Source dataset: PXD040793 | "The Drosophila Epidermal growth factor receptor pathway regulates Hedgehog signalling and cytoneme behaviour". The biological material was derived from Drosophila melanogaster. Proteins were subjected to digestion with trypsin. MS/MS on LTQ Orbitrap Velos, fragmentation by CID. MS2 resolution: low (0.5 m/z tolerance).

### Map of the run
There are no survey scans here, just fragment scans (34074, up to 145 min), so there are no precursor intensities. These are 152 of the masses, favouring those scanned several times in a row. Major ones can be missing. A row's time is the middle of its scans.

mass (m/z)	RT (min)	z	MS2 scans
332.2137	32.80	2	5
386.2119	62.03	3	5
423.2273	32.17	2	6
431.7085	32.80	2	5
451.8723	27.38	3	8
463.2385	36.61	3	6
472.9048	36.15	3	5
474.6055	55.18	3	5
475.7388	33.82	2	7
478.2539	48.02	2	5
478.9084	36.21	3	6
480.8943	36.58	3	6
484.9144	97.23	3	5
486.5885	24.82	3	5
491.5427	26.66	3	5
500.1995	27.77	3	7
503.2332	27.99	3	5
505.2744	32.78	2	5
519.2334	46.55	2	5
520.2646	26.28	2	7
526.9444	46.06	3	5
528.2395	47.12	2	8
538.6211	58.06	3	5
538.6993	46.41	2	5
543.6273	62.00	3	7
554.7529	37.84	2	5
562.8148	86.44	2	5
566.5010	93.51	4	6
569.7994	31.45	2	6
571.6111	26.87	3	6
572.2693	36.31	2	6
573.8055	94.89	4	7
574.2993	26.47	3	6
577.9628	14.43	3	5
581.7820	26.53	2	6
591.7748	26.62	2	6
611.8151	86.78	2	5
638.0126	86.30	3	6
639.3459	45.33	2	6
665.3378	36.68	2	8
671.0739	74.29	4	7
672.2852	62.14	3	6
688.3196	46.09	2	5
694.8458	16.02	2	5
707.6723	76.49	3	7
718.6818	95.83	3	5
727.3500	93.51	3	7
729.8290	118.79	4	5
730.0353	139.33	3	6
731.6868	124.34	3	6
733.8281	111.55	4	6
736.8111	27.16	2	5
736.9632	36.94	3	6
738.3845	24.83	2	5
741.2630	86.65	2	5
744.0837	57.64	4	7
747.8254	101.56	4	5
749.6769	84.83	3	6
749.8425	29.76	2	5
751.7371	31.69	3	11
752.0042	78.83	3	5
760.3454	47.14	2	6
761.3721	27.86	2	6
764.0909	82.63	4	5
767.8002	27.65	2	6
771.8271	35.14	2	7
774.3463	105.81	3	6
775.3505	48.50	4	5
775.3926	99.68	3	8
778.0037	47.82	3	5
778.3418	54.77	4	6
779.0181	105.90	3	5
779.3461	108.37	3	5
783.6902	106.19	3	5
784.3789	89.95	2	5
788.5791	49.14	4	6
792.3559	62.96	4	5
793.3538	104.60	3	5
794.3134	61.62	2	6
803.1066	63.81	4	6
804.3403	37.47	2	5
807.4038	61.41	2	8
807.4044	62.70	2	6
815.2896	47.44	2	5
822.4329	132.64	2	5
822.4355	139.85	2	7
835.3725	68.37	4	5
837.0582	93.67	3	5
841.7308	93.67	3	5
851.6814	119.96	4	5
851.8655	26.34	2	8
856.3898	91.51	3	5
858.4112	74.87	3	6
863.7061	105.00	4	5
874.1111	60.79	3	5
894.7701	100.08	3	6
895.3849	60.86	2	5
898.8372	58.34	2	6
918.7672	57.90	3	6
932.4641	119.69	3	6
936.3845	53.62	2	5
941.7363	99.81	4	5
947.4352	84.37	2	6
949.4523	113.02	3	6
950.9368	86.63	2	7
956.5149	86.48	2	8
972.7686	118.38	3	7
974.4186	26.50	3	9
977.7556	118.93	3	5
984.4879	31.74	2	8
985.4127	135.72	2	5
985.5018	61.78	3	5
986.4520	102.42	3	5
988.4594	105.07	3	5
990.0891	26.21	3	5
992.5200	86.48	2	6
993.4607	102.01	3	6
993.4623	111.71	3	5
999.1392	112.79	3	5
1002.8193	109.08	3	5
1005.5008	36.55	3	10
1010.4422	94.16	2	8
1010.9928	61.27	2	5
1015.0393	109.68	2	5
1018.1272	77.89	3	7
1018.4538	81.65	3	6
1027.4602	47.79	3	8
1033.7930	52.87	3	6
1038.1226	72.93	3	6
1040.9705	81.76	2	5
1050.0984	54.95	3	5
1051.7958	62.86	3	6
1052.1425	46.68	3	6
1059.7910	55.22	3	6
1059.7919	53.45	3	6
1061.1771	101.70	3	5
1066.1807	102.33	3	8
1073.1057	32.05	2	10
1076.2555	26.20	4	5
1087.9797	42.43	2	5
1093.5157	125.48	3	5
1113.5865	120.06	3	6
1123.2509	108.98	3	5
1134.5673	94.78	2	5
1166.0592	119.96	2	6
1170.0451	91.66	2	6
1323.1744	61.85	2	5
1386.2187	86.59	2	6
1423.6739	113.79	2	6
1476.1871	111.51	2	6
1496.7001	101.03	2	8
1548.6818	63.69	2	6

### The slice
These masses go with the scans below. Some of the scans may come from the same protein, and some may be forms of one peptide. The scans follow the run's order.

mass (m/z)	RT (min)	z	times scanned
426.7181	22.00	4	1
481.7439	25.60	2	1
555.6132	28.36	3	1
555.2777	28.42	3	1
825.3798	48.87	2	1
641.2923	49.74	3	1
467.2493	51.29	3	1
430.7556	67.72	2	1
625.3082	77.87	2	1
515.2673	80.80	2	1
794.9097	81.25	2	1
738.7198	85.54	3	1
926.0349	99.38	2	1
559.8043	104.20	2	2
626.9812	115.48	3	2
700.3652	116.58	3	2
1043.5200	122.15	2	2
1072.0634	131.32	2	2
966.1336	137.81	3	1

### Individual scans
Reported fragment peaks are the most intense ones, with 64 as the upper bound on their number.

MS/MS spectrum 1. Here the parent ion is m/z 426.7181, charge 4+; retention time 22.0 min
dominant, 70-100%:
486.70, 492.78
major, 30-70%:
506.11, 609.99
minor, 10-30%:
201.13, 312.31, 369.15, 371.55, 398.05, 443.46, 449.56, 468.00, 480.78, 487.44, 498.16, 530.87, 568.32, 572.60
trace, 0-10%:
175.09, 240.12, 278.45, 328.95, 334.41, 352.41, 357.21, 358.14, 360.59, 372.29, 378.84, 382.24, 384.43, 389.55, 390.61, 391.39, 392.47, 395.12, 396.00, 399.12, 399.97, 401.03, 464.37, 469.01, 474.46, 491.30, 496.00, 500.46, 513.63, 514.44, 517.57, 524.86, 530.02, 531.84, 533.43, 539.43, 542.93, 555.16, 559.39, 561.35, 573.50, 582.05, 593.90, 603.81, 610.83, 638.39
ID: DIEKPHVGDSASVH(cam)R
Conf.: about even, 45%
Runners-up: DIEKPHVGD(cam)SASVHR - less likely, 25%
Same sequence; the site is what is uncertain.
Protein: Small ribosomal subunit protein uS10 (RpS20, P55828), if the peptide is right
Fragment assignments, assuming the first: {"y9 2+ or y13 3+": 492.78, "y11 2+": 609.99, "a2": 201.13, "y8 2+": 443.46, "y2": 369.15, "y4": 555.16, "y9 3+": 328.95, "y1": 175.09}

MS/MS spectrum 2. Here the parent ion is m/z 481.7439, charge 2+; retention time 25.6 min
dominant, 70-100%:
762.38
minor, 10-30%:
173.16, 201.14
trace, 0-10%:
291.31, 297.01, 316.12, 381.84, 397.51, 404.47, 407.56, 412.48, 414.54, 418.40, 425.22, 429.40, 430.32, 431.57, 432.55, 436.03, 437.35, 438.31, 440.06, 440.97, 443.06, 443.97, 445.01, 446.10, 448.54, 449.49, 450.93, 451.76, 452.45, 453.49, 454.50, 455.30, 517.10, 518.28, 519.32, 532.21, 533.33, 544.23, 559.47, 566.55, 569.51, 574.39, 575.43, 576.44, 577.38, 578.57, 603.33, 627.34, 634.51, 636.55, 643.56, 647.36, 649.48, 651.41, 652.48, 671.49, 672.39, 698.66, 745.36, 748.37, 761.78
ID: SIDENLSGK
Conf.: almost certain, 99%
Protein: Isoleucine--tRNA ligase, cytoplasmic (IleRS, Q8MSW0)
Fragment assignments: {"y7": 762.38, "a2": 173.16, "b2": 201.14, "y6": 647.36, "y7-NH3": 745.36, "b3": 316.12}

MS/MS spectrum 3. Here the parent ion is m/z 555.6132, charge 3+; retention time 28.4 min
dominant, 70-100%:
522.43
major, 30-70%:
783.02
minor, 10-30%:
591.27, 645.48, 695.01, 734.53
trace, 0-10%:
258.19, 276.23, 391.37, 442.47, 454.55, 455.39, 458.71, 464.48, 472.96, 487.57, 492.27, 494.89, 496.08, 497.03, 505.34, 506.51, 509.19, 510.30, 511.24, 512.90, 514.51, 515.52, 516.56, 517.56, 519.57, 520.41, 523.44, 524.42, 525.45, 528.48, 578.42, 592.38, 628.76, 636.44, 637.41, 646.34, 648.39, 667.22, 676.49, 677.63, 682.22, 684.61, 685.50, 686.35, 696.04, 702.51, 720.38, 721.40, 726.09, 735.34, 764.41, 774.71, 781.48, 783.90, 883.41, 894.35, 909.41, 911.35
ID: VPVKNENYEVTDEK at M+1
Conf.: almost certain, 99%
Protein: Alpha-mannosidase (CG9468-RA, T2GG67)
Fragment assignments: {"y13 3+": 522.43, "y13 2+": 783.02, "y12 2+": 734.53, "b12 2+": 695.01, "y5": 591.27, "y6": 720.38, "b5-H2O": 520.41, "y4": 492.27, "y2": 276.23, "y5 M+1": 592.38, "b7": 781.48, "y6 M+1": 721.40, "y7": 883.41}

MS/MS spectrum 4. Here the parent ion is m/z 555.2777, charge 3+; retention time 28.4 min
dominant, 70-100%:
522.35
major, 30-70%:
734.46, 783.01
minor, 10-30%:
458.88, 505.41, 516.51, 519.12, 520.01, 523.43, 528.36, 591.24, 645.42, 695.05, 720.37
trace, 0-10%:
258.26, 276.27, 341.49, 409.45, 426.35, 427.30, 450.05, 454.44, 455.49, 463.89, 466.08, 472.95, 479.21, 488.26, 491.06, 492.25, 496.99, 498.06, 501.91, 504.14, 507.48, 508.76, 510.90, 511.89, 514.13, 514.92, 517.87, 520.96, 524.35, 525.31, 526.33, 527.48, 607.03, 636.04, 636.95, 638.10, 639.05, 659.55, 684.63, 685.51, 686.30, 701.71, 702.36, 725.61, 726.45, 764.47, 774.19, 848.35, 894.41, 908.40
ID: VPVKNENYEVTDEK
Conf.: almost certain, 98%
Protein: Alpha-mannosidase (CG9468-RA, T2GG67)
Fragment assignments: {"y13 3+": 522.35, "y13 2+": 783.01, "y12 2+": 734.46, "b12 2+": 695.05, "y5": 591.24, "y6": 720.37, "b9-H2O 2+": 528.36, "y4": 492.25, "y2": 276.27, "y6-H2O": 702.36}

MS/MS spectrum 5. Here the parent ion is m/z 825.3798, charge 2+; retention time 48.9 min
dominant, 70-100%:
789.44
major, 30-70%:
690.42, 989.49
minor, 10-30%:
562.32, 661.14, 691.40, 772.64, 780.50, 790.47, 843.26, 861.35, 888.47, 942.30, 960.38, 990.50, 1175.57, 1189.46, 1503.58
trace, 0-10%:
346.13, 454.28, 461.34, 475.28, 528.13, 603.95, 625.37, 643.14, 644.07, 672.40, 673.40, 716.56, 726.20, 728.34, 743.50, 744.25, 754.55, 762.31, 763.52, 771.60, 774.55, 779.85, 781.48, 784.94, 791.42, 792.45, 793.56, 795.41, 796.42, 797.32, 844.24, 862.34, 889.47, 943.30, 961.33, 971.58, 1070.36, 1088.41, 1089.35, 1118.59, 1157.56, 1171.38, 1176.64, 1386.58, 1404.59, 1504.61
ID: DDDEGETVVQTSQVK
Conf.: almost certain, 99%
Protein: Alpha-mannosidase (CG9468-RA, T2GG67)
Fragment assignments: {"y7": 789.44, "y9": 989.49, "y6": 690.42, "y7 M+1": 790.47, "y8": 888.47, "y9 M+1": 990.50, "b9": 960.38, "b8-H2O": 843.26, "y11": 1175.57, "b8": 861.35, "b9-H2O": 942.30, "y5": 562.32, "b6": 661.14, "b11": 1189.46, "y6 M+1": 691.40, "b14": 1503.58, "b7": 762.31, "b7-H2O": 744.25, "y8 M+1": 889.47, "y11 M+1": 1176.64, "y4": 461.34, "y6-NH3": 673.40, "y10": 1118.59, "b14 M+1": 1504.61, "b10": 1088.41, "b13": 1404.59, "b9-H2O M+1": 943.30, "b10-H2O": 1070.36, "b6-H2O": 643.14, "b9 M+1": 961.33, "y6-H2O": 672.40, "b11-H2O": 1171.38, "b10 M+1": 1089.35, "y11-H2O": 1157.56, "b8 M+1": 862.34, "y9-H2O": 971.58, "b8-H2O M+1": 844.24, "b13-H2O": 1386.58, "b3": 346.13}

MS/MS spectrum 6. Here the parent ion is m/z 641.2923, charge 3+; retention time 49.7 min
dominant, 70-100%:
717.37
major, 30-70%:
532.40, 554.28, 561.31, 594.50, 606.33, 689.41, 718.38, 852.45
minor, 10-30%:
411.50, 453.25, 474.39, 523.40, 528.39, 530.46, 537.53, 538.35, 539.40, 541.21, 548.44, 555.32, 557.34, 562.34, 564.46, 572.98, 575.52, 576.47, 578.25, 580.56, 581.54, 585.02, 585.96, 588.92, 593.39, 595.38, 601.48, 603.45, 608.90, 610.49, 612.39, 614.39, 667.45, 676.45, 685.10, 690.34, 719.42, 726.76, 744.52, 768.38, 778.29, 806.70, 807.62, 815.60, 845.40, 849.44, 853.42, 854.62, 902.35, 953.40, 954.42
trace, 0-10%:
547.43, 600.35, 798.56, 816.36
ID: YEKEDLAGNGQYTYDR
Conf.: almost certain, 99%
Protein: Isoleucine--tRNA ligase, cytoplasmic (IleRS, Q8MSW0)
Fragment assignments: {"y5": 717.37, "y4": 554.28, "b11-H2O 2+": 594.50, "y5 M+1": 718.38, "b11 2+": 603.45, "b7": 849.44, "y14 2+": 815.60, "y3": 453.25, "b10 2+": 539.40, "y10 2+": 572.98, "y4 M+1": 555.32, "b12 2+": 685.10, "y6": 845.40, "y7": 902.35, "y9 2+": 537.53}

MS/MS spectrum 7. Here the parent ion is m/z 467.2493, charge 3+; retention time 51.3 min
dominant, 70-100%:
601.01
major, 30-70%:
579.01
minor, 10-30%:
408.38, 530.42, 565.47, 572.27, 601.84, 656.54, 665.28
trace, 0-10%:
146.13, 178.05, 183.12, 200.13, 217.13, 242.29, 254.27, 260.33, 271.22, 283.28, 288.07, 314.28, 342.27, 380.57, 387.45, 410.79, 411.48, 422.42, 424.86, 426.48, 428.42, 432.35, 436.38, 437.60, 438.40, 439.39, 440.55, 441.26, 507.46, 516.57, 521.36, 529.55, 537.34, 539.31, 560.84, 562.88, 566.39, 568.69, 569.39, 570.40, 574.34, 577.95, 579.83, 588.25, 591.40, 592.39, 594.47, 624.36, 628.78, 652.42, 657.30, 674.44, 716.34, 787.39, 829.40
ID: AQAAGLDVHYQVK
Conf.: almost certain, 99%
Protein: Adenosine kinase (Adk2, Q86NZ5)
Fragment assignments: {"y11 2+": 601.01, "y10 2+": 565.47, "y12 2+": 665.28, "y6 2+": 387.45, "b9 2+": 432.35, "b2": 200.13, "b2-NH3": 183.12, "b11 2+": 577.95, "y4": 537.34}

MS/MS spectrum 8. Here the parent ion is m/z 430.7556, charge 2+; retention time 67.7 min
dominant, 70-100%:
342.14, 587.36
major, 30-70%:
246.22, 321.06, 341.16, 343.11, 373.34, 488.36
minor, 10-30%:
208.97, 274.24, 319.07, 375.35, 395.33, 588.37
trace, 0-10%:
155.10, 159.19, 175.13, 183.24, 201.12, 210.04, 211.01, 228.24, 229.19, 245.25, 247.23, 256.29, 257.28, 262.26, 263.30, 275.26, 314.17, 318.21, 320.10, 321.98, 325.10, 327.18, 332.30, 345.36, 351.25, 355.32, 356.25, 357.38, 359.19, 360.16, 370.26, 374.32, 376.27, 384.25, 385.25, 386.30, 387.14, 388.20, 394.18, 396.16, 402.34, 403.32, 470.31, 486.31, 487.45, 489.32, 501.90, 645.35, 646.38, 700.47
ID: C(cam)LVLISR
Conf.: almost certain, 99%
Protein: SET domain binding factor, isoform A (Sbf, Q9VGH9)
Fragment assignments: {"y5": 587.36, "y4": 488.36, "a2": 246.22, "b3": 373.34, "b2": 274.24, "y3": 375.35, "y5 M+1": 588.37, "y4 M+1": 489.32, "b4": 486.31, "y2": 262.26, "b2-H2O": 256.29, "a3": 345.36, "b3-H2O": 355.32, "b3 M+1": 374.32, "y6": 700.47, "y3 M+1": 376.27, "y1": 175.13, "y4-H2O": 470.31, "b4 M+1": 487.45}

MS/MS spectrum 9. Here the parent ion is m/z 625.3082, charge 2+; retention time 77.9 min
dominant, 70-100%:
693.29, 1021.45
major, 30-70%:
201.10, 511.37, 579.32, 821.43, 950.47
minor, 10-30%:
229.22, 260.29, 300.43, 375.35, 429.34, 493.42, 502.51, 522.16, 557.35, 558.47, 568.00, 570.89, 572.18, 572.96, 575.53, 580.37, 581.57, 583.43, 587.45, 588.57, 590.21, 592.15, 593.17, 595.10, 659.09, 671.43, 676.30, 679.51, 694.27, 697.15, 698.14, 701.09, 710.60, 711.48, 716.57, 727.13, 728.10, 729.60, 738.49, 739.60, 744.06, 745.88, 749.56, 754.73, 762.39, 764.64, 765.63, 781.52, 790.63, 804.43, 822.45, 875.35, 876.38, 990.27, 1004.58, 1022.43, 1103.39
ID: DIAEQNGFDIK
Conf.: almost certain, 99%
Protein: Beta-ureidopropionase (pyd3, Q6NP10)
Fragment assignments: {"y9": 1021.45, "y6": 693.29, "y9 2+": 511.37, "y7": 821.43, "y8": 950.47, "y5": 579.32, "a2": 201.10, "y7-NH3": 804.43, "b10": 1103.39, "y9 M+1": 1022.43, "b2": 229.22, "y3": 375.35, "b8": 875.35, "y4": 522.16, "b9": 990.27, "b6": 671.43, "y6 M+1": 694.27, "b5": 557.35, "y7 M+1": 822.45, "y2": 260.29, "y5 M+1": 580.37, "b4": 429.34, "y10 2+": 568.00, "b8 M+1": 876.38, "y6-NH3": 676.30}

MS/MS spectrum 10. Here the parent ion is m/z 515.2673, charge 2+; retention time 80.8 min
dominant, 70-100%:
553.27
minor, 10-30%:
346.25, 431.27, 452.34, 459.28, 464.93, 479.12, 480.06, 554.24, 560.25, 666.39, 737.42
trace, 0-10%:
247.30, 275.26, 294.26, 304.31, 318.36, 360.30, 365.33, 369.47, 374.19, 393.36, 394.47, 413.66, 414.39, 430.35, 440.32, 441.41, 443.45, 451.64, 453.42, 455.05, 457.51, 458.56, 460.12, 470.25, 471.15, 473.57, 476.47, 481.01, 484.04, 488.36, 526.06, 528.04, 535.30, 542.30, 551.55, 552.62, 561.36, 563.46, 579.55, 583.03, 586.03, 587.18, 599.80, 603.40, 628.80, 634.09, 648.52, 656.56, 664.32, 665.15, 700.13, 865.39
ID: EYALTSAFK
Conf.: almost certain, 99%
Protein: Uncharacterized protein CG5902 (CG5902, Q9VCF0)
Fragment assignments: {"y5": 553.27, "y4": 452.34, "y6": 666.39, "b5-H2O": 560.25, "b4-H2O": 459.28, "b3-H2O": 346.25, "y7": 737.42, "y5 M+1": 554.24, "y5-H2O": 535.30, "y3": 365.33, "y4 M+1": 453.42, "b8-H2O": 865.39, "y2": 294.26, "b5-H2O M+1": 561.36, "b4-H2O M+1": 460.12}

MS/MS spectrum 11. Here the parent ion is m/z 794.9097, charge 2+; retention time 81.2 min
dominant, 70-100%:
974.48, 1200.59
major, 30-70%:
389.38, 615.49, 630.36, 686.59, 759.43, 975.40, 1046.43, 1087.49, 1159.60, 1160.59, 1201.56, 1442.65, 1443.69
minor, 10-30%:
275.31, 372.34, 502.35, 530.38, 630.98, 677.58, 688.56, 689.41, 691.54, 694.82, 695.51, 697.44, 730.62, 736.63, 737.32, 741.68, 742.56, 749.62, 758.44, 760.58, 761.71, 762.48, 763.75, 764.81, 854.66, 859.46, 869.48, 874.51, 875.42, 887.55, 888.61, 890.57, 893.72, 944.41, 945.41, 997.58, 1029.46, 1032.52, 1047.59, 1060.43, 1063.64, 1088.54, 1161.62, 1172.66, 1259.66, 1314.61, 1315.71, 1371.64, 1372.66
ID: SLENVC(cam)RDLINGAK
Conf.: almost certain, 98%
Protein: Small ribosomal subunit protein uS10 (RpS20, P55828)
Fragment assignments: {"b10": 1200.59, "b8": 974.48, "b9": 1087.49, "b12 2+": 686.59, "b10 M+1": 1201.56, "b13": 1442.65, "b13 M+1": 1443.69, "b8 M+1": 975.40, "y6": 615.49, "y11 2+": 630.36, "y4": 389.38, "y9": 1046.43, "b11": 1314.61, "b12": 1371.64, "y12 2+": 694.82, "b9 M+1": 1088.54, "b11 M+1": 1315.71, "y5": 502.35, "y9-NH3": 1029.46, "y8-NH3": 869.48, "b12 M+1": 1372.66, "b7": 859.46, "y9 M+1": 1047.59, "y11": 1259.66}

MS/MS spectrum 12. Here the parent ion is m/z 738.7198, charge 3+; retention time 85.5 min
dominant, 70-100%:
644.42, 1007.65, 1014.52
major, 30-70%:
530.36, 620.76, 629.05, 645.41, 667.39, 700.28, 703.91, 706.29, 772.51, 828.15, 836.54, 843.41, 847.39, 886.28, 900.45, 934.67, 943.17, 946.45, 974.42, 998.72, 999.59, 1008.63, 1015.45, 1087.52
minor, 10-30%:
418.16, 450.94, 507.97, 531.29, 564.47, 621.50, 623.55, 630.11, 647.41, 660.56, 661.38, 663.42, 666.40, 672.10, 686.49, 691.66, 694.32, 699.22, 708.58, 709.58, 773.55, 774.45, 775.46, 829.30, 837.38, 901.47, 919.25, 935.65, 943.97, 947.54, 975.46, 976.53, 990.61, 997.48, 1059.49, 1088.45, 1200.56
Compared with scan 11, this peptide measures about 625.33 Da heavier. Recurring here: that scan's b8, b9, b10 and b12 2+. Moved by the same mass, divided by the ion's charge: that scan's y4 to 1014.52 (y9 here), y11 2+ to 943.17 (y16 2+ here), y12 2+ to 1007.65 (y17 2+ here).
ID: SLENVC(cam)RDLINGAKNQNLR
Conf.: almost certain, 99%
Protein: Small ribosomal subunit protein uS10 (RpS20, P55828)
Fragment assignments: {"y17 2+": 1007.65, "y5": 644.42, "y9": 1014.52, "b8": 974.42, "y16 2+": 943.17, "y6": 772.51, "y16 3+": 629.05, "y14 2+": 836.54, "y8": 900.45, "y5 M+1": 645.41, "b9": 1087.52, "y9 M+1": 1015.45, "y15 2+": 886.28, "y4": 530.36, "y7": 843.41, "y11 2+": 620.76, "y9 2+": 507.97, "b8 M+1": 975.46, "b10": 1200.56, "y6 M+1": 773.55, "b9 M+1": 1088.45, "b12 2+": 686.49, "y10 2+": 564.47, "y8 M+1": 901.47, "y8 2+": 450.94}

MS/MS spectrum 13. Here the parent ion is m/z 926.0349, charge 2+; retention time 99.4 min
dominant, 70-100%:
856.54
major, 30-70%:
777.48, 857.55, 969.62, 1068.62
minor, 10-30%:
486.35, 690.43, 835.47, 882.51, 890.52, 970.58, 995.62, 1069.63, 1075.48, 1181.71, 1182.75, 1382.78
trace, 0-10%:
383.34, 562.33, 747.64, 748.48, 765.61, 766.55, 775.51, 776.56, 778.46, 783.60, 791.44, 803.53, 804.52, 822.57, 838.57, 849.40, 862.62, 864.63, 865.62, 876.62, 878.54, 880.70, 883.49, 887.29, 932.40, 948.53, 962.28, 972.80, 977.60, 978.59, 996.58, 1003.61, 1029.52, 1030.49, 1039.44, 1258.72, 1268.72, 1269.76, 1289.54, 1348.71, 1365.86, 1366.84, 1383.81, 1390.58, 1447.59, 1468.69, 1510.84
ID: VGAIQNSIVIPTTAPIEK
Conf.: almost certain, 99%
Protein: Beta-ureidopropionase (pyd3, Q6NP10)
Fragment assignments: {"y8": 856.54, "y10": 1068.62, "y8 M+1": 857.55, "y9": 969.62, "y10 M+1": 1069.63, "b10": 995.62, "y9 M+1": 970.58, "y11": 1181.71, "b9": 882.51, "y11 M+1": 1182.75, "y4": 486.35, "y13": 1382.78, "b10-NH3": 978.59, "b10 M+1": 996.58, "y12": 1268.72, "b9-NH3": 865.62, "b9-H2O": 864.63, "b8-NH3": 766.55, "y12 M+1": 1269.76, "b10-H2O": 977.60, "y13 M+1": 1383.81, "y17 2+": 876.62, "b9 M+1": 883.49, "y14": 1510.84, "b14-NH3": 1348.71}

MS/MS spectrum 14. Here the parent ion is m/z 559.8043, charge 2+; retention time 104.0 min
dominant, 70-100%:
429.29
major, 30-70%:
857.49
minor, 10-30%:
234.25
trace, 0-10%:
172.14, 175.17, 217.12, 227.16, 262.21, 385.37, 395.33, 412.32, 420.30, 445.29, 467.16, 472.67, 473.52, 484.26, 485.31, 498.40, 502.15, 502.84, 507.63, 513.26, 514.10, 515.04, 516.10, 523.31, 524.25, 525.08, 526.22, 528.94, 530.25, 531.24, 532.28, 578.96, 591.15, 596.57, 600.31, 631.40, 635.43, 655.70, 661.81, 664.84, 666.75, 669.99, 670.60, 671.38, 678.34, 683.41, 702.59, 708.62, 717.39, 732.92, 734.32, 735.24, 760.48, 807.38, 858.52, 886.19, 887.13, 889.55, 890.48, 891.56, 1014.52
ID: NFPEFVPLR
Conf.: almost certain, 99%
Protein: V-type proton ATPase catalytic subunit A isoform 2 (Vha68-2, Q27331)
Fragment assignments: {"y7 2+": 429.29, "y7": 857.49, "a2": 234.25, "y5": 631.40, "b2": 262.21, "y3": 385.37, "y8 2+": 502.84, "b6": 734.32, "y4": 484.26, "b6-NH3": 717.39, "y6": 760.48, "b5": 635.43, "y4 M+1": 485.31, "y7 M+1": 858.52, "b6 M+1": 735.24}

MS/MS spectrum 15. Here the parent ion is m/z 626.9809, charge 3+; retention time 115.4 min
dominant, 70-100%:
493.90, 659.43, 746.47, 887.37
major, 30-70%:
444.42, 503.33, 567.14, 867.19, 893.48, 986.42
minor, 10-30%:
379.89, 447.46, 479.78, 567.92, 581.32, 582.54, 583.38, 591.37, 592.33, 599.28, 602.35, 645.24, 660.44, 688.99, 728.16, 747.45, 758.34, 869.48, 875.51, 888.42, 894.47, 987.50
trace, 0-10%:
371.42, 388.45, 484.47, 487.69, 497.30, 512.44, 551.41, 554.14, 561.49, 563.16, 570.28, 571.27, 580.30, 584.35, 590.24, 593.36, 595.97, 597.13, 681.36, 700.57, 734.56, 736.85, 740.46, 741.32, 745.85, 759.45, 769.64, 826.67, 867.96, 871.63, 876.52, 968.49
ID: QC(cam)EQVLEVFSGVDQLK
Conf.: almost certain, 99%
Protein: Eukaryotic translation initiation factor 3 subunit M (eIF3m, Q7JVI3)
Fragment assignments: {"b8 2+": 493.90, "y7 or b13 2+": 746.47, "y6": 659.43, "b7": 887.37, "b15 2+": 867.19, "b9 2+": 567.14, "b8": 986.42, "y8": 893.48, "y4": 503.33, "b7 M+1": 888.42, "b6": 758.34, "y6 M+1": 660.44, "b5": 645.24, "b8 M+1": 987.50, "b12 2+": 688.99, "y8 M+1": 894.47, "y8 2+": 447.46, "y5": 602.35, "b7-H2O": 869.48, "b8-H2O": 968.49, "b6 M+1": 759.45, "y10 2+": 561.49}

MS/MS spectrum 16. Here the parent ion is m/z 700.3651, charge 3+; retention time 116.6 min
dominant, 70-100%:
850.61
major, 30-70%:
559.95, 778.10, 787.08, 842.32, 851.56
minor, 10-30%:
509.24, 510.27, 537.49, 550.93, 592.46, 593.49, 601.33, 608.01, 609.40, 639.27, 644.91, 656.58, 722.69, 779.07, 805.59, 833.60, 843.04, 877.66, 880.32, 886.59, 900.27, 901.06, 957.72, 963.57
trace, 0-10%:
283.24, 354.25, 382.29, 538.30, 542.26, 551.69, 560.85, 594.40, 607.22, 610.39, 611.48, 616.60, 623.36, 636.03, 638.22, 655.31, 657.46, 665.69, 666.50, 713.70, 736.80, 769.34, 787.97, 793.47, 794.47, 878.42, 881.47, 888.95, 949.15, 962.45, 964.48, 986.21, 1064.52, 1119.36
ID: QGNVQELEHTIGLAVEAYK
Conf.: almost certain, 99%
Protein: aldehyde dehydrogenase (NAD(+)) (Aldh7A1, Q8SXQ1)
Fragment assignments: {"y8": 850.61, "y8 M+1": 851.56, "y14 2+": 787.08, "b10-H2O 2+": 559.95, "y14-H2O 2+": 778.10, "y8-NH3": 833.60, "y9": 963.57, "y17 2+": 957.72, "y5-NH3 or y11-H2O 2+": 592.46, "b12-H2O 2+": 644.91, "y11 2+": 601.33, "b5-H2O or b9-H2O 2+": 509.24, "y5": 609.40, "y13 2+": 722.69, "b17-H2O 2+": 886.59, "b3-NH3": 283.24, "y7": 793.47, "y18 2+": 986.21, "b11-H2O 2+": 616.60, "y10": 1064.52, "b7": 769.34, "y9 M+1": 964.48, "b4-NH3": 382.29, "y5 M+1": 610.39, "y7 M+1": 794.47}

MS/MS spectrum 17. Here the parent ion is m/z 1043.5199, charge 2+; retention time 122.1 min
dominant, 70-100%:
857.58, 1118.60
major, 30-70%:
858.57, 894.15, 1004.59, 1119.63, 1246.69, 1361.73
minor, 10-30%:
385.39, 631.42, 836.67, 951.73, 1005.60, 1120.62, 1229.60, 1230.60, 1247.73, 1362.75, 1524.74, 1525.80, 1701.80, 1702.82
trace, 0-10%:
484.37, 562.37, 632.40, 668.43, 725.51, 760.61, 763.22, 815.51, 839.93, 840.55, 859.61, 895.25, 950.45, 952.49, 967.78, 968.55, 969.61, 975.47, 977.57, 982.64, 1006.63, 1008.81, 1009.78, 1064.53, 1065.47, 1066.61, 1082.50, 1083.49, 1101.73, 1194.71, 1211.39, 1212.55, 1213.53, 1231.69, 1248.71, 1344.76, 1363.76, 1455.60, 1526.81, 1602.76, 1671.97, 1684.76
Relative to scan 14, the neutral mass is about 967.43 Da heavier. Shared peaks include that scan's y3, y4, y5, y6 and y7. Shifted by that mass: that scan's b2 to 1229.60 (b10 here), b5 to 1602.76 (b13 here), b6 to 1701.80 (b14 here).
ID: ALDDFYDKNFPEFVPLR
Conf.: almost certain, 99%
Protein: V-type proton ATPase catalytic subunit A isoform 2 (Vha68-2, Q27331)
Fragment assignments: {"y7": 857.58, "y9": 1118.60, "y8": 1004.59, "y10": 1246.69, "y9 M+1": 1119.63, "y7 M+1": 858.57, "y14 2+": 894.15, "y11": 1361.73, "y10 M+1": 1247.73, "y8 M+1": 1005.60, "y11 M+1": 1362.75, "b10": 1229.60, "y12": 1524.74, "y15 2+": 951.73, "y13 2+": 836.67, "y3": 385.39, "y5": 631.42, "b10 M+1": 1230.60, "b14": 1701.80, "b14 M+1": 1702.82, "y12 M+1": 1525.80, "b9-NH3": 1065.47, "b9-H2O": 1064.53, "b9": 1082.50, "y7-NH3 or b7": 840.55, "b10-NH3": 1212.55, "b8": 968.55, "y4": 484.37, "b9 M+1": 1083.49, "y5 M+1": 632.40, "b8 M+1": 969.61, "y9-NH3": 1101.73, "b12": 1455.60, "b14-NH3": 1684.76, "y11-NH3": 1344.76, "b9-NH3 M+1": 1066.61, "b10-NH3 M+1": 1213.53, "b5": 562.37, "y6": 760.61, "b8-H2O": 950.45, "y13": 1671.97, "b13": 1602.76}

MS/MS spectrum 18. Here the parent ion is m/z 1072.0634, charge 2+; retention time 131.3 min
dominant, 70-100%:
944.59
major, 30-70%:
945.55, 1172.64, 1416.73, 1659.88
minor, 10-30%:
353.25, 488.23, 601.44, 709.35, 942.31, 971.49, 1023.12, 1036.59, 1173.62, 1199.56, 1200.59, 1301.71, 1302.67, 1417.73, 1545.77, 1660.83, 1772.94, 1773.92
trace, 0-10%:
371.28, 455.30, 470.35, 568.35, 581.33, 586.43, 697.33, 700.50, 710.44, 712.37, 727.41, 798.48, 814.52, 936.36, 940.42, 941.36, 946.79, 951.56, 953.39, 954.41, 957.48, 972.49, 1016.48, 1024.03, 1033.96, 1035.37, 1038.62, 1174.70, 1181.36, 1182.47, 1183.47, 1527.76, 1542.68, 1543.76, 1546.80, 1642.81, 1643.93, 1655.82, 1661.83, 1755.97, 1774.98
ID: ELQINEDEVEPFVIEVLK
Conf.: almost certain, 99%
Protein: Eukaryotic translation initiation factor 3 subunit M (eIF3m, Q7JVI3)
Fragment assignments: {"y8": 944.59, "y10": 1172.64, "y8 M+1": 945.55, "y14": 1659.88, "y12": 1416.73, "y12 M+1": 1417.73, "y10 M+1": 1173.62, "y11": 1301.71, "b10": 1199.56, "y14 M+1": 1660.83, "y11 M+1": 1302.67, "y15 M+1": 1773.92, "y13": 1545.77, "y4": 488.23, "y5": 601.44, "y15": 1772.94, "b6-H2O": 709.35, "b8": 971.49, "b10 M+1": 1200.59, "b3-H2O": 353.25, "y13 M+1": 1546.80, "b8-H2O": 953.39, "b10-NH3": 1182.47, "b13": 1542.68, "b13 M+1": 1543.76, "y15-NH3": 1755.97, "y6": 700.50, "b6": 727.41, "b14": 1655.82, "a7": 814.52, "b10-NH3 M+1": 1183.47, "y14-NH3": 1642.81, "y4-H2O": 470.35, "b5-NH3": 581.33, "y14-NH3 M+1": 1643.93, "y13-H2O": 1527.76, "b8 M+1": 972.49, "b3": 371.28}

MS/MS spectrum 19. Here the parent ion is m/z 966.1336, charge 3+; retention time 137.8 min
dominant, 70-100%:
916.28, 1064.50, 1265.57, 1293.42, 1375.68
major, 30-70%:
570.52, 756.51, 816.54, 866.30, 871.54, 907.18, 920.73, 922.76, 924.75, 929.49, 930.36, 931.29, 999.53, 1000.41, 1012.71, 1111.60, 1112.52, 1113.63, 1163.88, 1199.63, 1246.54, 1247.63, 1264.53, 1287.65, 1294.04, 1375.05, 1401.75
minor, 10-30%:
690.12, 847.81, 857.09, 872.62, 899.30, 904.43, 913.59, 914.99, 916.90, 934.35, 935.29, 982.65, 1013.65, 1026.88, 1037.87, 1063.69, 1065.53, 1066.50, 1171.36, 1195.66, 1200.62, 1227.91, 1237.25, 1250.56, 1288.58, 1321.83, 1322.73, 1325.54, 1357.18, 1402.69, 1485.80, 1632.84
ID: no peptide assigned

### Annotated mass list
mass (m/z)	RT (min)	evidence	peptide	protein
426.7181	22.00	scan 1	DIEKPHVGDSASVH(cam)R (only a guess)	RpS20, if the peptide is right
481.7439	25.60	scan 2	SIDENLSGK	IleRS
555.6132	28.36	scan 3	VPVKNENYEVTDEK at M+1	Alpha-mannosidase (T2GG67)
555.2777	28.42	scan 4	VPVKNENYEVTDEK	Alpha-mannosidase (T2GG67)
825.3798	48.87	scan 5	DDDEGETVVQTSQVK	Alpha-mannosidase (T2GG67)
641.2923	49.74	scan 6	YEKEDLAGNGQYTYDR	IleRS
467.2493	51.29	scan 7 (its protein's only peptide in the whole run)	AQAAGLDVHYQVK	Adk2 (rests on one peptide)
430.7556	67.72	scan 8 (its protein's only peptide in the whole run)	C(cam)LVLISR	Sbf (rests on one peptide)
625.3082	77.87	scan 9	DIAEQNGFDIK	pyd3
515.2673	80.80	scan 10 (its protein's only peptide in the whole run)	EYALTSAFK	CG5902 (rests on one peptide)
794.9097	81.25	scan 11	SLENVC(cam)RDLINGAK	RpS20
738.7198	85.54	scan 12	SLENVC(cam)RDLINGAKNQNLR	RpS20
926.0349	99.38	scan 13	VGAIQNSIVIPTTAPIEK	pyd3
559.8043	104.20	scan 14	NFPEFVPLR	Vha68-2
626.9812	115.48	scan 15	QC(cam)EQVLEVFSGVDQLK	eIF3m
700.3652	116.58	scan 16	QGNVQELEHTIGLAVEAYK	Aldh7A1
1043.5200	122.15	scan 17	ALDDFYDKNFPEFVPLR	Vha68-2
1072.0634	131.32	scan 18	ELQINEDEVEPFVIEVLK	eIF3m
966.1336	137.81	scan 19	unknown	-

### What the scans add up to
- Scans 2 and 6: 2 peptides of Isoleucine--tRNA ligase, cytoplasmic (IleRS, Q8MSW0). These scans cover residues 680-695 and 1174-1182 of its 1229 residues.
- Scans 3, 4 and 5: 2 peptides of Alpha-mannosidase (CG9468-RA, T2GG67). These scans cover residues 520-533 and 624-638 of its 1028 residues.
- Scans 9 and 13: 2 peptides of Beta-ureidopropionase (pyd3, Q6NP10). These scans cover residues 68-78 and 97-114 of its 408 residues.
- Scans 11 and 12: 2 peptides of Small ribosomal subunit protein uS10 (RpS20, P55828). These scans cover residues 33-51 of its 120 residues. Scan 1 may belong here too.
- Scans 14 and 17: 2 peptides of V-type proton ATPase catalytic subunit A isoform 2 (Vha68-2, Q27331). These scans cover residues 457-473 of its 614 residues.
- Scans 15 and 18: 2 peptides of Eukaryotic translation initiation factor 3 subunit M (eIF3m, Q7JVI3). These scans cover residues 135-150 and 301-318 of its 387 residues.